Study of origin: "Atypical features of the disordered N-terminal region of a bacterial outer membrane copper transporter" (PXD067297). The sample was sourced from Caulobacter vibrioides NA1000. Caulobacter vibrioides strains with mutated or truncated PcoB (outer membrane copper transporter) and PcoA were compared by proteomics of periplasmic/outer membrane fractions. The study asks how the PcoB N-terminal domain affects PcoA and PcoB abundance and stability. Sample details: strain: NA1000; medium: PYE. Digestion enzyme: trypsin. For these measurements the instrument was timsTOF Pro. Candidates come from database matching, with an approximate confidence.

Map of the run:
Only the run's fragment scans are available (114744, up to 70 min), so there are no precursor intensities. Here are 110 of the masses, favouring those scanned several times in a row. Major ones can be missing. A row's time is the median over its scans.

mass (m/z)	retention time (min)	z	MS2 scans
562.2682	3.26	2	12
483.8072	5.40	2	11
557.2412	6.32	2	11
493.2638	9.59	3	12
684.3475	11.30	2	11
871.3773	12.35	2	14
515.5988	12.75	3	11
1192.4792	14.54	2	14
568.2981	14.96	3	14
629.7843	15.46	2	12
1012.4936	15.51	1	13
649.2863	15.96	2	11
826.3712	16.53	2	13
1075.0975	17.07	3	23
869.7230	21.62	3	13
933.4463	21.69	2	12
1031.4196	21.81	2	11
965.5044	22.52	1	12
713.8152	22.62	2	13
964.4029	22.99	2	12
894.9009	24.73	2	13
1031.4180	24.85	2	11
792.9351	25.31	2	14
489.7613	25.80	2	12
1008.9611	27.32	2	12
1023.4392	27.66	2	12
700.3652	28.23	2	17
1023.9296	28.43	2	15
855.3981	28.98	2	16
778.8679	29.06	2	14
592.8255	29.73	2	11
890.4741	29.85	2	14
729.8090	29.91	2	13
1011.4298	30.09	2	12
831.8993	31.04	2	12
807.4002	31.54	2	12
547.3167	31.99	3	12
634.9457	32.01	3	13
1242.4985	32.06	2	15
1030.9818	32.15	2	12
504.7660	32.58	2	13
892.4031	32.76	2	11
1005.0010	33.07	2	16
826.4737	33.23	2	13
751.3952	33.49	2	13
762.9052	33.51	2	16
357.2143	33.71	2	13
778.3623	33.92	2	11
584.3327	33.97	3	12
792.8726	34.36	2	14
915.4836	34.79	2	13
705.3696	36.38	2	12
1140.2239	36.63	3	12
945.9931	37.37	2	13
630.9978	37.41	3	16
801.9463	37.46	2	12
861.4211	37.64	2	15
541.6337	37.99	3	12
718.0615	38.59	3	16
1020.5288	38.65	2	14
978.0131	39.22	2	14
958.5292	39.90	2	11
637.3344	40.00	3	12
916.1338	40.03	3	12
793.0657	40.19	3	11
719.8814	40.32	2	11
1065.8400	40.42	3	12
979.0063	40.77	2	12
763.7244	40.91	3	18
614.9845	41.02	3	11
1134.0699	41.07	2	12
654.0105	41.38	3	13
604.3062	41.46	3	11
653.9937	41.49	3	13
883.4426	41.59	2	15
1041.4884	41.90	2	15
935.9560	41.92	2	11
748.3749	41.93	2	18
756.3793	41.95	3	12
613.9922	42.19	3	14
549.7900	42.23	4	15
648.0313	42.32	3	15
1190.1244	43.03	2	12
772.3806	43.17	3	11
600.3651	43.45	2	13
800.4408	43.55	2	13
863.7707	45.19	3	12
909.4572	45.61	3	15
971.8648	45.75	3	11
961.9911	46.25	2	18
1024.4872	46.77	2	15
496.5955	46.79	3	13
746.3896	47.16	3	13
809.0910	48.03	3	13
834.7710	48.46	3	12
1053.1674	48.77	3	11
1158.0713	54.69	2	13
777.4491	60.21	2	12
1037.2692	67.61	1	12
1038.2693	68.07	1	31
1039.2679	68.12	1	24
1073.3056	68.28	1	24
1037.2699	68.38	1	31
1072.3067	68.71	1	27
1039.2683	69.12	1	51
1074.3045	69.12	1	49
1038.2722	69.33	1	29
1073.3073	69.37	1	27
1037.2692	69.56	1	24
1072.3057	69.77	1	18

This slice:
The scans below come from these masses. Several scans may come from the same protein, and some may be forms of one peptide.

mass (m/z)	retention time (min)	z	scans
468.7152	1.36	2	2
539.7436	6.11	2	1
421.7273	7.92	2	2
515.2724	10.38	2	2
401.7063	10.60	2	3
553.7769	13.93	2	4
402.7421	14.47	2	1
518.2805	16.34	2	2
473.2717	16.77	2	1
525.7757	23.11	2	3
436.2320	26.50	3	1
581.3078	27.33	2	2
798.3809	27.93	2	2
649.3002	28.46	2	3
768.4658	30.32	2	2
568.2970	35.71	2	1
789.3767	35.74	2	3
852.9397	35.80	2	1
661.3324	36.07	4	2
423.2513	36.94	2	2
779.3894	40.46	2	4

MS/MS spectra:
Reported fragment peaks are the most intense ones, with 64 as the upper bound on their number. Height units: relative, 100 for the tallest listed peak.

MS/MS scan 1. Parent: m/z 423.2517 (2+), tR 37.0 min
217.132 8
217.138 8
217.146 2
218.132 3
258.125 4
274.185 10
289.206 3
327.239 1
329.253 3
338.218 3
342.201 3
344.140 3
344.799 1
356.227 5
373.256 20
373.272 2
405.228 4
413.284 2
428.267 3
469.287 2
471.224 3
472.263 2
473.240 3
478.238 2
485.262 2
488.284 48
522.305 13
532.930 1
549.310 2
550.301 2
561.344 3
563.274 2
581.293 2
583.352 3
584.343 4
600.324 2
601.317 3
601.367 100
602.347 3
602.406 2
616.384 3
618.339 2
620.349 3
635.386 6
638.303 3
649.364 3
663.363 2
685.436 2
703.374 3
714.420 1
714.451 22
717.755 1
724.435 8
Explained peaks:
274.185  y2 +VR
373.256  y3 +V
488.284  y4 +D
601.367  y5 +L
714.451  y6 +L
473.240  b4
356.227  y3-NH3
583.352  y5-H2O
584.343  y5-NH3
217.138  a2
342.201  internal LLD
Leading candidate: MLLDVVR
Confidence: secure, 99%
Not ruled out: none in contention

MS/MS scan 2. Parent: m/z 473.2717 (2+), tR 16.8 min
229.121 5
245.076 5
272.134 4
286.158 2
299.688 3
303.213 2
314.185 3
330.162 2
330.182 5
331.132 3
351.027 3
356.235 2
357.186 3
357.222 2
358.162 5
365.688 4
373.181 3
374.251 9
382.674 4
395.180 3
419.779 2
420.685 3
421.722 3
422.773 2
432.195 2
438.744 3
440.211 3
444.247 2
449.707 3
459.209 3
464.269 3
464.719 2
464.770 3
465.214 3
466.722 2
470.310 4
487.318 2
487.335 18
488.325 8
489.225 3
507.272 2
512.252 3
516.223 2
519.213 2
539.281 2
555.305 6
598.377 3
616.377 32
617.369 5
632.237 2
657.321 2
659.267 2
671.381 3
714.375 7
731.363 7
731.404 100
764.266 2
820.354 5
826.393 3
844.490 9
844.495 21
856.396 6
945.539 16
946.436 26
Explained peaks:
303.213  y2 +KR
374.251  y3 +A
487.335  y4 +L
616.377  y5 +E
731.404  y6 +D
844.490  y7 +L
330.162  b3 +TLD
459.209  b4 +E
357.222  y3-NH3
470.310  y4-NH3
299.688  y5-H2O 2+
714.375  y6-NH3
464.269  precursor-H2O 2+
945.539  precursor
245.076  internal DE
358.162  internal LDE
464.770  precursor-H2O 2+ isotope
Leading candidate: TLDELAKR
Confidence: secure, 99%
Not ruled out: none in contention

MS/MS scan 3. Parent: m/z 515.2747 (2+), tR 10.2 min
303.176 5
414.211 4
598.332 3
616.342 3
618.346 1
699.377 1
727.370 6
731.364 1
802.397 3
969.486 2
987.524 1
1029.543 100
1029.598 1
Explained peaks:
303.176  y2 +QR
616.342  y5 +ALE
731.364  y6 +D
802.397  y7 +A
414.211  b4
598.332  b6 +AL
727.370  b7 +E
699.377  a7
1029.543  precursor
Leading candidate: ARADALEQR
Confidence: secure, 99%
Not ruled out: none in contention

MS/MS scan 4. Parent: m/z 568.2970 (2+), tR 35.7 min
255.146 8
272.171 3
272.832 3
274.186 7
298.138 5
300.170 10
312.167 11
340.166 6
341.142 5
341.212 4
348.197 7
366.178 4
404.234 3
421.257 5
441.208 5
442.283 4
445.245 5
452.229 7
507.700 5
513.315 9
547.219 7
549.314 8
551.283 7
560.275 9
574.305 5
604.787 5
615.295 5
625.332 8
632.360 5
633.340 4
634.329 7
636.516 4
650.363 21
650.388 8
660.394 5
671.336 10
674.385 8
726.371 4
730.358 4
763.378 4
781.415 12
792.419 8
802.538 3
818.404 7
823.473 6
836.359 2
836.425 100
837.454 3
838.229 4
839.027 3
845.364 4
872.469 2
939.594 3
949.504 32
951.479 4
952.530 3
Explained peaks:
274.186  y2 +VR
421.257  y3 +F
549.314  y4 +Q
650.363  y5 +T
836.425  y7 +GE
949.504  y8 +L
300.170  b2 +WL
404.234  y3-NH3
632.360  y5-H2O
633.340  y5-NH3
818.404  y7-H2O
272.171  a2
Leading candidate: WLGETQFVR
Confidence: secure, 99%
Not ruled out: none in contention

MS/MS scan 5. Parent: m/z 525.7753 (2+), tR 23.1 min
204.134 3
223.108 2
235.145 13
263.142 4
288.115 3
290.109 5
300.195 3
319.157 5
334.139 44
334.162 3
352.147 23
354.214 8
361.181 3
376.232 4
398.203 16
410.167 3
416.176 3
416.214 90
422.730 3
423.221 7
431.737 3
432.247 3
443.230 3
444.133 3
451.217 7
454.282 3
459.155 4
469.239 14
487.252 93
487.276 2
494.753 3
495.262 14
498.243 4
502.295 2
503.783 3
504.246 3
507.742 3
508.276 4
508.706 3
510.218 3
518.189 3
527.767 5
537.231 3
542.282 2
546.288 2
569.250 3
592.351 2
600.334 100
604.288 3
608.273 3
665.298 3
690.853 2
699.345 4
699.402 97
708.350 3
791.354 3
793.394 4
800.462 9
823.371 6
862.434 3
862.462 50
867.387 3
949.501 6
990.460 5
Explained peaks:
204.134  y2 +GK
319.157  y3 +D
416.214  y4 +P
487.252  y5 +A
600.334  y6 +I
699.402  y7 +V
862.462  y8 +Y
431.737  y8 2+
949.501  y9 +S
352.147  b3 +TSY
451.217  b4 +V
398.203  y4-H2O
469.239  y5-H2O
422.730  y8-H2O 2+
423.221  y8-NH3 2+
334.139  b3-H2O
546.288  b5-H2O
Leading candidate: TSYVIAPDGK
Confidence: secure, 99%
Not ruled out: none in contention

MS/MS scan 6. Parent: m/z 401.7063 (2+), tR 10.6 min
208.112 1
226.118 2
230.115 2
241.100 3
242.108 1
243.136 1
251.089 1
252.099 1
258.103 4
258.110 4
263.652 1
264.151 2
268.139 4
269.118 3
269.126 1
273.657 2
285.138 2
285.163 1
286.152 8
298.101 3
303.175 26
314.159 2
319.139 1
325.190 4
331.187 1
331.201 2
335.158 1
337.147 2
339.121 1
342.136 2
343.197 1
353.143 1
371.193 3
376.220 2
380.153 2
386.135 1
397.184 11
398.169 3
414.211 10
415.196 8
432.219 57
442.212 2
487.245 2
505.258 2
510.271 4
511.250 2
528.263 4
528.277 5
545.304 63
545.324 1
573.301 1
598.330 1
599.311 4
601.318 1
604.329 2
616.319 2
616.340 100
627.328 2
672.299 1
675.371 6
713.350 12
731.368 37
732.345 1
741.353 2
Compared with scan 3, this peptide measures about 227.14 Da lighter. The peaks in common include scan 3's y2, y5 and y6. Shifted by that mass: that scan's b6 to 371.193 (b4 here).
Explained peaks:
303.175  y2 +QR
432.219  y3 +E
545.304  y4 +L
616.340  y5 +A
731.368  y6 +D
258.110  b3 +ADA
371.193  b4 +L
286.152  y2-NH3
414.211  y3-H2O
415.196  y3-NH3
528.277  y4-NH3
264.151  y4-H2O 2+
598.330  y5-H2O
599.311  y5-NH3
713.350  y6-H2O
230.115  a3
343.197  a4
Leading candidate: ADALEQR
Confidence: secure, 99%
Not ruled out: none in contention

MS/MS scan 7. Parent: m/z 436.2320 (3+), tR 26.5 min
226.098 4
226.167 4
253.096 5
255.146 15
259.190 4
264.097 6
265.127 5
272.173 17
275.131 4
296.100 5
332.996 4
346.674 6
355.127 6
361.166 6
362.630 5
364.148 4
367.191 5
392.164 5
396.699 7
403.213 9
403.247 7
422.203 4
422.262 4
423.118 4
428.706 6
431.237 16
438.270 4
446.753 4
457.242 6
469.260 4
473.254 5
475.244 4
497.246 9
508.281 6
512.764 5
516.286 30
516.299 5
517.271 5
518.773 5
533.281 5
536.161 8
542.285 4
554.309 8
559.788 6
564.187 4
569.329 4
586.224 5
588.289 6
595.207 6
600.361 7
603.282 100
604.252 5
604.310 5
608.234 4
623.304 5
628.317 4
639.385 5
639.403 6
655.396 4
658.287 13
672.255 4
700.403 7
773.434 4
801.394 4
Explained peaks:
272.173  y2 +PR
403.213  y3 +M
516.299  y4 +L
508.281  b5
623.304  b6 +D
255.146  y2-NH3
559.788  y10-H2O 2+
403.247  b4-H2O
Leading candidate: AVLHSDPALMPR
Confidence: probable, 90%
Not ruled out: none in contention

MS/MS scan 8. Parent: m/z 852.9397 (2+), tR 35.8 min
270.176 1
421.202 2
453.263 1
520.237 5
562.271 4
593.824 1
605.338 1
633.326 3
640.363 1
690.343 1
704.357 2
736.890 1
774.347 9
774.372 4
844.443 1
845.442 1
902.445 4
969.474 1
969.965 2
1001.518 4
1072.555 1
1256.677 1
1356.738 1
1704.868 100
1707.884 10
Explained peaks:
562.271  y4
774.347  y6 +PD
902.445  y7 +K
1001.518  y8 +V
1072.555  y9 +A
1256.677  y11 +AL
520.237  b5
633.326  b6 +L
704.357  b7 +A
1704.868  precursor
Leading candidate: AYDVALAVKPDWSNR
Confidence: secure, 99%
Not ruled out: none in contention

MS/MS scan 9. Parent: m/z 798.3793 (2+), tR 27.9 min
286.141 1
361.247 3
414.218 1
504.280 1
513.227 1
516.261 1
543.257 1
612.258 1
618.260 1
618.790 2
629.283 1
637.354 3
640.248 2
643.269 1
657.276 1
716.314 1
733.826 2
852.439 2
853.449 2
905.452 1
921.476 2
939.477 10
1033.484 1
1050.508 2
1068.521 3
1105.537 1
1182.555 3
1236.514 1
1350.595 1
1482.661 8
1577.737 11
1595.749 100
Explained peaks:
361.247  y3 +LTK
637.354  y5 +FE
852.439  y7 +TN
939.477  y8 +S
1068.521  y9 +E
1182.555  y10 +N
1482.661  y13 +N[+0.9840]GQ
286.141  b3 +LN[+0.9840]G
657.276  b6 +QNE
921.476  y8-H2O
1050.508  y9-H2O
1350.595  y12-NH3
640.248  b6-NH3
629.283  a6
1595.749  precursor
Leading candidate: LN[+0.9840]GQNESTNFELTK
Confidence: probable, 95%
Not ruled out: none in contention

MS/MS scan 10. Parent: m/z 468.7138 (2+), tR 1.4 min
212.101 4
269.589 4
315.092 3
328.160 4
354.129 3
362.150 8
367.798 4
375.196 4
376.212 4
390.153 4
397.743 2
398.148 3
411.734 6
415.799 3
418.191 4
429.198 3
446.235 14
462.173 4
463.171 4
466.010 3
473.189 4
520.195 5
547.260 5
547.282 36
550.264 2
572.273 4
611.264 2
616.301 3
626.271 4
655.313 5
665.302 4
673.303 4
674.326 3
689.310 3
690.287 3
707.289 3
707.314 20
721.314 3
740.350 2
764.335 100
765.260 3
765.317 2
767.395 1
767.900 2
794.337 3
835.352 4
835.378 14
Explained peaks:
375.196  y3 +EAR
446.235  y4 +A
547.282  y5 +T
707.314  y6 +C[+57.0215]
764.335  y7 +G
835.378  y8 +A
418.191  y8 2+
689.310  y6-H2O
690.287  y6-NH3
212.101  b3-H2O
Leading candidate: TAGC[+57.0215]TAEAR
Confidence: secure, 99%
Not ruled out: none in contention

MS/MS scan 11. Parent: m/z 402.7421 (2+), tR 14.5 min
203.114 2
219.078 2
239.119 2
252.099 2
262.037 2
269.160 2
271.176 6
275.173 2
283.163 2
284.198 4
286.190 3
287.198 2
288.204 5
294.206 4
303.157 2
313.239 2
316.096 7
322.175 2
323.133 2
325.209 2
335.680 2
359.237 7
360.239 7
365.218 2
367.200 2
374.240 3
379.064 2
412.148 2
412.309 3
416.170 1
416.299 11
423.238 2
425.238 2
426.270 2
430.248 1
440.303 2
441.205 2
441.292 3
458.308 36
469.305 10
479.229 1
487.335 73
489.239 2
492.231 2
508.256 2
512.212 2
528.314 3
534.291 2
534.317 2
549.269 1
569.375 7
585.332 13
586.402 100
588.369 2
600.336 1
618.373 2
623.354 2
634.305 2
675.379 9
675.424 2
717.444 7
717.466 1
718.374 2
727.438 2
Explained peaks:
416.299  y3 +LRK
487.335  y4 +A
586.402  y5 +V
717.444  y6 +M
219.078  b2 +SM
286.190  y2-NH3
569.375  y5-NH3
284.198  internal VAL
Leading candidate: SMVALRK
Confidence: uncertain, 60%
Not ruled out: something unlisted (uncertain, 40%)

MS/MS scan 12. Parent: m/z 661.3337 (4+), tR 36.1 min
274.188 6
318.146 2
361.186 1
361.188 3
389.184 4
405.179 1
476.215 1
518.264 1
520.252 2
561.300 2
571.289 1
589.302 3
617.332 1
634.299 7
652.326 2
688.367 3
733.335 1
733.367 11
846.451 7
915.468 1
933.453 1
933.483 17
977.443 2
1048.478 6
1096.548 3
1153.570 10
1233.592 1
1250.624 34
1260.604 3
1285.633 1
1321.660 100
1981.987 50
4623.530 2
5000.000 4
Explained peaks:
476.215  b4
1250.624  b11
1321.660  b12 +A
688.367  y5-H2O
933.453  y8-H2O
1233.592  b11-NH3
652.326  b12-H2O 2+
405.179  internal FQE
Leading candidate: AFQEDHLLPQAAAIWSASM[+15.9949]RDIR
Confidence: uncertain, 45%
Not ruled out: something unlisted (uncertain, 55%)
Looks chimeric with: APGYSLVNMDVR/2 at m/z 661.33, with y2 274.188, b4 389.184, y4 520.252, b6 589.302, y5 634.299, y6 733.367, y7 846.451, y8 933.483, b10 1048.478, y9 1096.548, y10 1153.570

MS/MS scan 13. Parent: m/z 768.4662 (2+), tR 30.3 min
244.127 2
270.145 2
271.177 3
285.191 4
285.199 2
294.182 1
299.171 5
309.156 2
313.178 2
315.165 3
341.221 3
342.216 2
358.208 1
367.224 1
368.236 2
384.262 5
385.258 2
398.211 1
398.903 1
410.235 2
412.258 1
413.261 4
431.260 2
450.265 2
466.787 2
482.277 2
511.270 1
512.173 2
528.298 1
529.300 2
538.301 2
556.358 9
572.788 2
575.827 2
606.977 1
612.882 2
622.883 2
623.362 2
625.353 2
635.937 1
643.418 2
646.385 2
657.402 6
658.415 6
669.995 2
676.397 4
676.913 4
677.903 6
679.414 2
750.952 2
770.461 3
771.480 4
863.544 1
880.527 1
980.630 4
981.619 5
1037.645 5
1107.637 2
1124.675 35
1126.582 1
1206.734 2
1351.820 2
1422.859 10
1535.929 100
Explained peaks:
556.358  y5
657.402  y6 +T
980.630  y9 +PIL
1037.645  y10 +G
1124.675  y11 +S
1351.820  y14 +AGV
676.397  y14 2+
1422.859  y15 +A
412.258  b5
1107.637  y11-NH3
1206.734  y12-NH3
538.301  b7-H2O
384.262  a5
1535.929  precursor
299.171  internal AAGV
315.165  internal AGVS
Leading candidate: LAAGVSGPILTGRPVK
Confidence: probable, 90%
Not ruled out: none in contention

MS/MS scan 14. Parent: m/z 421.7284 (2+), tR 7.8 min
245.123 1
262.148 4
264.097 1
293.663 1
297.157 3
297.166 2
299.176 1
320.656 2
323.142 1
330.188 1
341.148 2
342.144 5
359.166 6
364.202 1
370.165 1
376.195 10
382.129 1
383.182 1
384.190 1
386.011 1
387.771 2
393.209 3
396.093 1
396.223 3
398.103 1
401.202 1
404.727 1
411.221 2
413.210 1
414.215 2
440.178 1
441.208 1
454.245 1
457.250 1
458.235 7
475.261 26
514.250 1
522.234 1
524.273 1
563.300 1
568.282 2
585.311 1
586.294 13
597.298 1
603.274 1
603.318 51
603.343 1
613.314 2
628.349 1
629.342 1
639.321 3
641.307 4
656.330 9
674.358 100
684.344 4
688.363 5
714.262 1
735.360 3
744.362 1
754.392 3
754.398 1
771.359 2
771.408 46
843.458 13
Explained peaks:
262.148  y2 +SR
376.195  y3 +N
475.261  y4 +V
603.318  y5 +Q
674.358  y6 +A
771.408  y7 +P
245.123  y2-NH3
359.166  y3-NH3
457.250  y4-H2O
458.235  y4-NH3
585.311  y5-H2O
586.294  y5-NH3
754.392  y7-NH3
563.300  b6-H2O
413.210  precursor-NH3 2+
297.157  internal PAQ
396.223  internal PAQV
597.298  internal PAQVNS
Leading candidate: APAQVNSR
Confidence: secure, 99%
Not ruled out: none in contention

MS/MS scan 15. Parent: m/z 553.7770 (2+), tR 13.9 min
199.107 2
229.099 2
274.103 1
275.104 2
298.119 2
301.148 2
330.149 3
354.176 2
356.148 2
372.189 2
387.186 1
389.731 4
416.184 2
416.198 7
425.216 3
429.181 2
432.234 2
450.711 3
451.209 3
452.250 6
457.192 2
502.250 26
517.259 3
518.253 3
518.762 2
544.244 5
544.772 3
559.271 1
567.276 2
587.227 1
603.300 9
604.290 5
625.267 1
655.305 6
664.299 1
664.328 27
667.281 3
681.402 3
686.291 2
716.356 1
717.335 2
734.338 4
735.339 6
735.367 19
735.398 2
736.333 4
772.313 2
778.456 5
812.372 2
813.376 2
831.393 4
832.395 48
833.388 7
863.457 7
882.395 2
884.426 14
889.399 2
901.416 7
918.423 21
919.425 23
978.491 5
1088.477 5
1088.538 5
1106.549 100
Explained peaks:
452.250  y4
567.276  y5 +D
664.328  y6 +P
735.367  y7 +A
863.457  y8 +K
432.234  y8 2+
978.491  y9 +D
518.253  y10 2+ +G
372.189  b4
655.305  b7 +APD
889.399  b9 +FS
354.176  b4-H2O
425.216  b5-H2O
544.772  precursor-H2O 2+
1106.549  precursor
Leading candidate: AGDKAPDFSAK
Confidence: secure, 99%
Not ruled out: none in contention
Looks chimeric with: GESPMTPEEK/2 at m/z 552.75, with b3 274.103, y4 502.250, y5 603.300, y6 734.338, y7 831.393, y8 918.423

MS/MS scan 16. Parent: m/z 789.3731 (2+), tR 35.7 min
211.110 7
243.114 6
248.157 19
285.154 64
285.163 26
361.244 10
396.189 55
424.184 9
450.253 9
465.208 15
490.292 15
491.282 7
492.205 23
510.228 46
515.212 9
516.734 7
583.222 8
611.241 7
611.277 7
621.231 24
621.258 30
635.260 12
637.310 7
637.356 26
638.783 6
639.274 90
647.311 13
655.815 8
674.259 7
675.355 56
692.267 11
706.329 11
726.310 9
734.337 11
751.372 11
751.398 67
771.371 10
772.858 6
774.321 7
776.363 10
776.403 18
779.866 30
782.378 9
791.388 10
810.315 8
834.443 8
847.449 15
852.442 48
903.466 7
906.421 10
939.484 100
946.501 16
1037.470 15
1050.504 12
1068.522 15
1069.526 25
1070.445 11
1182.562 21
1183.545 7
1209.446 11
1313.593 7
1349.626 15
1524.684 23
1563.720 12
Compared with scan 9, the neutral mass is about 18.01 Da lighter. Shared peaks include that scan's y3, y5, y7, y8, y9 and y10. Shifted by that mass: that scan's b6 to 639.274.
Explained peaks:
248.157  y2 +TK
361.244  y3 +L
490.292  y4 +E
637.356  y5 +F
751.398  y6 +N
852.442  y7 +T
939.484  y8 +S
1068.522  y9 +E
1182.562  y10 +N
655.815  y11 2+ +Q
211.110  b2 +LN[-17.0265]
396.189  b4 +GQ
510.228  b5 +N
639.274  b6 +E
726.310  b7 +S
834.443  y7-H2O
1050.504  y9-H2O
647.311  y11-NH3 2+
1349.626  y12-H2O
621.258  b6-H2O
810.315  b8-NH3
1070.445  b10-H2O
611.277  a6
Leading candidate: LN[-17.0265]GQNESTNFELTK
Confidence: uncertain, 50%
Not ruled out: LNGQ[-17.0265]NESTNFELTK (outside chance, 25%); something unlisted (outside chance, 25%)
The peaks do not settle the modification site.

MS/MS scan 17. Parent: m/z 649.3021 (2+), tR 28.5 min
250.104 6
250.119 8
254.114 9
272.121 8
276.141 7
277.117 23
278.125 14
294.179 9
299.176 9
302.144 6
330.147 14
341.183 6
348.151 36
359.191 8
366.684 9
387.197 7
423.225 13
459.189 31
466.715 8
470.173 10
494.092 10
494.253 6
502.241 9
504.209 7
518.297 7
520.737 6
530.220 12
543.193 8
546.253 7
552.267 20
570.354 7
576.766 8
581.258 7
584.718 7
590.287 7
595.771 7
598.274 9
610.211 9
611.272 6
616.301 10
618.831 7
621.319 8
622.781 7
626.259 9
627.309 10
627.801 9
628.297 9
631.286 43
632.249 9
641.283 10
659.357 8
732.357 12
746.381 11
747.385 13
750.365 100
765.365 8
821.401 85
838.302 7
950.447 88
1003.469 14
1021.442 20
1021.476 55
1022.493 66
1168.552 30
Explained peaks:
423.225  y3 +FEK
552.267  y4 +E
750.365  y6 +TP
821.401  y7 +A
950.447  y8 +E
1021.476  y9 +A
1168.552  y10 +F
277.117  b2 +EF
348.151  b3 +A
732.357  y6-H2O
366.684  y6-H2O 2+
466.715  y8-H2O 2+
1003.469  y9-H2O
502.241  y9-H2O 2+
330.147  b3-H2O
459.189  b4-H2O
530.220  b5-H2O
254.114  internal AEA-H2O
272.121  internal AEA
Leading candidate: EFAEATPEFEK
Confidence: secure, 98%
Not ruled out: none in contention

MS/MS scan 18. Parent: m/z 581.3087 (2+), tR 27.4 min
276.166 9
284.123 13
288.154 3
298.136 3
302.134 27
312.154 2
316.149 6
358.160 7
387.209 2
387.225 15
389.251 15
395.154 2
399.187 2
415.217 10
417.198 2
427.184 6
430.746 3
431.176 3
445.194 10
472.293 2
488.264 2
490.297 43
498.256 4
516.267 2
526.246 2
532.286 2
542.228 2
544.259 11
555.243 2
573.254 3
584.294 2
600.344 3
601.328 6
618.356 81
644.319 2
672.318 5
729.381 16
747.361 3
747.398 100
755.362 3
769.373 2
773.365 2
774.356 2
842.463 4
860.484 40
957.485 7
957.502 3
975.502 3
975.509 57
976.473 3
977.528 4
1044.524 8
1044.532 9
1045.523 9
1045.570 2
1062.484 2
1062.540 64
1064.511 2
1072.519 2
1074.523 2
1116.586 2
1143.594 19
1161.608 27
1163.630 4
Explained peaks:
276.166  y2 +TR
389.251  y3 +L
490.297  y4 +T
618.356  y5 +Q
747.398  y6 +E
860.484  y7 +L
430.746  y7 2+
975.509  y8 +D
1062.540  y9 +S
302.134  b3 +VSD
415.217  b4 +L
544.259  b5 +E
672.318  b6 +Q
773.365  b7 +T
600.344  y5-H2O
601.328  y5-NH3
729.381  y6-H2O
842.463  y7-H2O
957.502  y8-H2O
1044.532  y9-H2O
1045.523  y9-NH3
284.123  b3-H2O
526.246  b5-H2O
755.362  b7-H2O
387.225  a4
516.267  a5
644.319  a6
1161.608  precursor
316.149  internal SDL
358.160  internal DLE
445.194  internal SDLE
Leading candidate: VSDLEQTLTR
Confidence: secure, 99%
Not ruled out: none in contention

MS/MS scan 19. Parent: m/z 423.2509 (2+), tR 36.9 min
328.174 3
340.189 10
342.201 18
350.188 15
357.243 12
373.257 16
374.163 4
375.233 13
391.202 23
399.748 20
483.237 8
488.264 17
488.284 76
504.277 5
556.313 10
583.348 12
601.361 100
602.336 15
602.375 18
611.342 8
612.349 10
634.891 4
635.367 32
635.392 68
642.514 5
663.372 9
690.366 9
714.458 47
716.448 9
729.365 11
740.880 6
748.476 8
The same precursor as scan 1 and at about the same time. The peaks in common include that scan's y3, y4, y5 and y6.
Explained peaks:
373.257  y3 +VVR
488.284  y4 +D
601.361  y5 +L
714.458  y6 +L
583.348  y5-H2O
342.201  internal LLD
Leading candidate: MLLDVVR
Confidence: secure, 98%
Not ruled out: none in contention

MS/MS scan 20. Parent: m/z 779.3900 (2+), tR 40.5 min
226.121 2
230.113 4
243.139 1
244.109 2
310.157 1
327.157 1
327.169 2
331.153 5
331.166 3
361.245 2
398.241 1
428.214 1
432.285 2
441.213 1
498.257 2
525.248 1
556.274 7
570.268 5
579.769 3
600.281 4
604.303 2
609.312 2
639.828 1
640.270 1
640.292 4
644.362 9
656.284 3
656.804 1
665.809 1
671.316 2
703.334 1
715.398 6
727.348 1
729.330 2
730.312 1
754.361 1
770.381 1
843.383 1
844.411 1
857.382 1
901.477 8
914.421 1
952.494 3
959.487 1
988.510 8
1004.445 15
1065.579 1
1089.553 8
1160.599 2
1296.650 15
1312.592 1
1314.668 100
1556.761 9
Explained peaks:
361.245  y3 +TLK
432.285  y4 +A
644.362  y6 +PD
715.398  y7 +A
901.477  y8 +W
988.510  y9 +S
1089.553  y10 +T
609.312  y11 2+ +Q
1314.668  y12 +P
244.109  b2 +GW
570.268  b5 +PQT
843.383  b7 +SW
914.421  b8 +A
1296.650  y12-H2O
640.270  b6-NH3
770.381  precursor-H2O 2+
226.121  internal PQ
230.113  internal QT
327.169  internal PQT
498.257  internal PDATL
600.281  internal PQTSW
671.316  internal PQTSWA
Leading candidate: GWPQTSWAPDATLK
Confidence: secure, 99%
Not ruled out: none in contention

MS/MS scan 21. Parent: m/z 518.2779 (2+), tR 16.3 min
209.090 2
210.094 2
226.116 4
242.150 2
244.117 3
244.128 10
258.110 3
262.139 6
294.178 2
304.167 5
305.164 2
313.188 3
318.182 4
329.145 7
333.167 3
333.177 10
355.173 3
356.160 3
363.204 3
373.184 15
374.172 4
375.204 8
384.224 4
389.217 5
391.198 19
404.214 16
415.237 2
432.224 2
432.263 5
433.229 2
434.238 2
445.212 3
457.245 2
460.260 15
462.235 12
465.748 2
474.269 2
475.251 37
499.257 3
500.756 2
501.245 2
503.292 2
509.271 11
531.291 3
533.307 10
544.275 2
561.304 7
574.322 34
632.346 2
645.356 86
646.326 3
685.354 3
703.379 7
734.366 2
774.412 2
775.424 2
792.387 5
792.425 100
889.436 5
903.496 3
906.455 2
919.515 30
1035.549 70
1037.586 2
Explained peaks:
262.139  y2 +DK
333.177  y3 +A
404.214  y4 +A
475.251  y5 +A
574.322  y6 +V
645.356  y7 +A
792.425  y8 +F
244.128  b2 +DK
391.198  b3 +F
462.235  b4 +A
561.304  b5 +V
632.346  b6 +A
703.379  b7 +A
774.412  b8 +A
889.436  b9 +D
457.245  y5-H2O
903.496  y9-NH3
226.116  b2-H2O
373.184  b3-H2O
374.172  b3-NH3
445.212  b4-NH3
544.275  b5-NH3
363.204  a3
434.238  a4
533.307  a5
509.271  precursor-H2O 2+
1035.549  precursor
242.150  internal AVA
258.110  internal AAD
313.188  internal AVAA
318.182  internal FAV
329.145  internal AAAD
389.217  internal FAVA
Leading candidate: DKFAVAAADK
Confidence: secure, 99%
Not ruled out: none in contention

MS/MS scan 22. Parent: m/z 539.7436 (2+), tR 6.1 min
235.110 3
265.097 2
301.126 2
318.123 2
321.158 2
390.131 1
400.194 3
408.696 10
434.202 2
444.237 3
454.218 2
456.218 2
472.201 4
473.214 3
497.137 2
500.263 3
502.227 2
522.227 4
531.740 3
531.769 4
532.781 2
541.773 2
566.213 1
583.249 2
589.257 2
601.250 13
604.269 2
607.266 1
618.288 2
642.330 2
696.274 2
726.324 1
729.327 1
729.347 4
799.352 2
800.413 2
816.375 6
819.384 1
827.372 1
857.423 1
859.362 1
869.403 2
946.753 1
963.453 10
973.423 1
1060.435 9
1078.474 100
Explained peaks:
472.201  y3 +HC[+57.0215]R
601.250  y4 +E
301.126  y4 2+
729.347  y5 +K
816.375  y6 +S
408.696  y6 2+
963.453  y7 +F
607.266  b5
318.123  y2-NH3
583.249  y4-H2O
799.352  y6-NH3
473.214  y7-H2O 2+
589.257  b5-H2O
726.324  b6-H2O
235.110  a2
1078.474  precursor
Leading candidate: DFSKEHC[+57.0215]R
Confidence: probable, 90%
Not ruled out: none in contention

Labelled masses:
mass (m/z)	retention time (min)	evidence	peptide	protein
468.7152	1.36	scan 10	TAGC[+57.0215]TAEAR	thioredoxin-dependent peroxiredoxin (A0A0H3C7B2)
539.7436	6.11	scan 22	DFSKEHC[+57.0215]R	thioredoxin-dependent peroxiredoxin (A0A0H3C7B2)
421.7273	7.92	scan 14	APAQVNSR	ybgF
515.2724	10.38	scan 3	ARADALEQR	ybgF
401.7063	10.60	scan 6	ADALEQR	ybgF
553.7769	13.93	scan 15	AGDKAPDFSAK	thioredoxin-dependent peroxiredoxin (A0A0H3C7B2)
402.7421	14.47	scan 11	SMVALRK (uncertain)	ybgF, if the peptide is right
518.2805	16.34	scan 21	DKFAVAAADK	thioredoxin-dependent peroxiredoxin (A0A0H3C7B2)
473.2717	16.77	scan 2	TLDELAKR	ybgF
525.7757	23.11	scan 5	TSYVIAPDGK	thioredoxin-dependent peroxiredoxin (A0A0H3C7B2)
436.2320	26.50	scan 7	AVLHSDPALMPR	FAD dependent oxidoreductase (A0A0H3CB78)
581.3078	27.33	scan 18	VSDLEQTLTR	ybgF
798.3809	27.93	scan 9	LN[+0.9840]GQNESTNFELTK	ybgF
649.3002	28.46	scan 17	EFAEATPEFEK	thioredoxin-dependent peroxiredoxin (A0A0H3C7B2)
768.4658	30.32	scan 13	LAAGVSGPILTGRPVK	FAD dependent oxidoreductase (A0A0H3CB78)
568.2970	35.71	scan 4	WLGETQFVR	ybgF
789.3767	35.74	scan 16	LN[-17.0265]GQNESTNFELTK (uncertain)	ybgF, if the peptide is right
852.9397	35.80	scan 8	AYDVALAVKPDWSNR	thioredoxin-dependent peroxiredoxin (A0A0H3C7B2)
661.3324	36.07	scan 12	AFQEDHLLPQAAAIWSASM[+15.9949]RDIR (only a guess)	FAD dependent oxidoreductase (A0A0H3CB78), if the peptide is right
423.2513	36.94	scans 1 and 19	MLLDVVR	FAD dependent oxidoreductase (A0A0H3CB78)
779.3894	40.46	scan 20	GWPQTSWAPDATLK	ybgF

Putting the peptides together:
- Scans 1, 7, 13 and 19: 3 peptides of FAD dependent oxidoreductase (CCNA_02683, A0A0H3CB78). These scans cover residues 119-125, 219-234 and 292-303 of its 442 residues. Scan 12 may belong here too.
- Scans 2, 3, 4, 6, 9, 14, 18 and 20: 8 peptides of Cell division coordinator CpoB (ybgF, A0A0H3CBB8). These scans cover residues 81-104, 114-122, 201-209, 225-238, 255-262 and 266-273 of its 284 residues. Scans 11 and 16 may belong here too.
- Scans 5, 8, 10, 15, 17, 21 and 22: 7 peptides of thioredoxin-dependent peroxiredoxin (CCNA_01745, A0A0H3C7B2). These scans cover residues 25-35, 66-85, 103-120 and 125-149 of its 177 residues.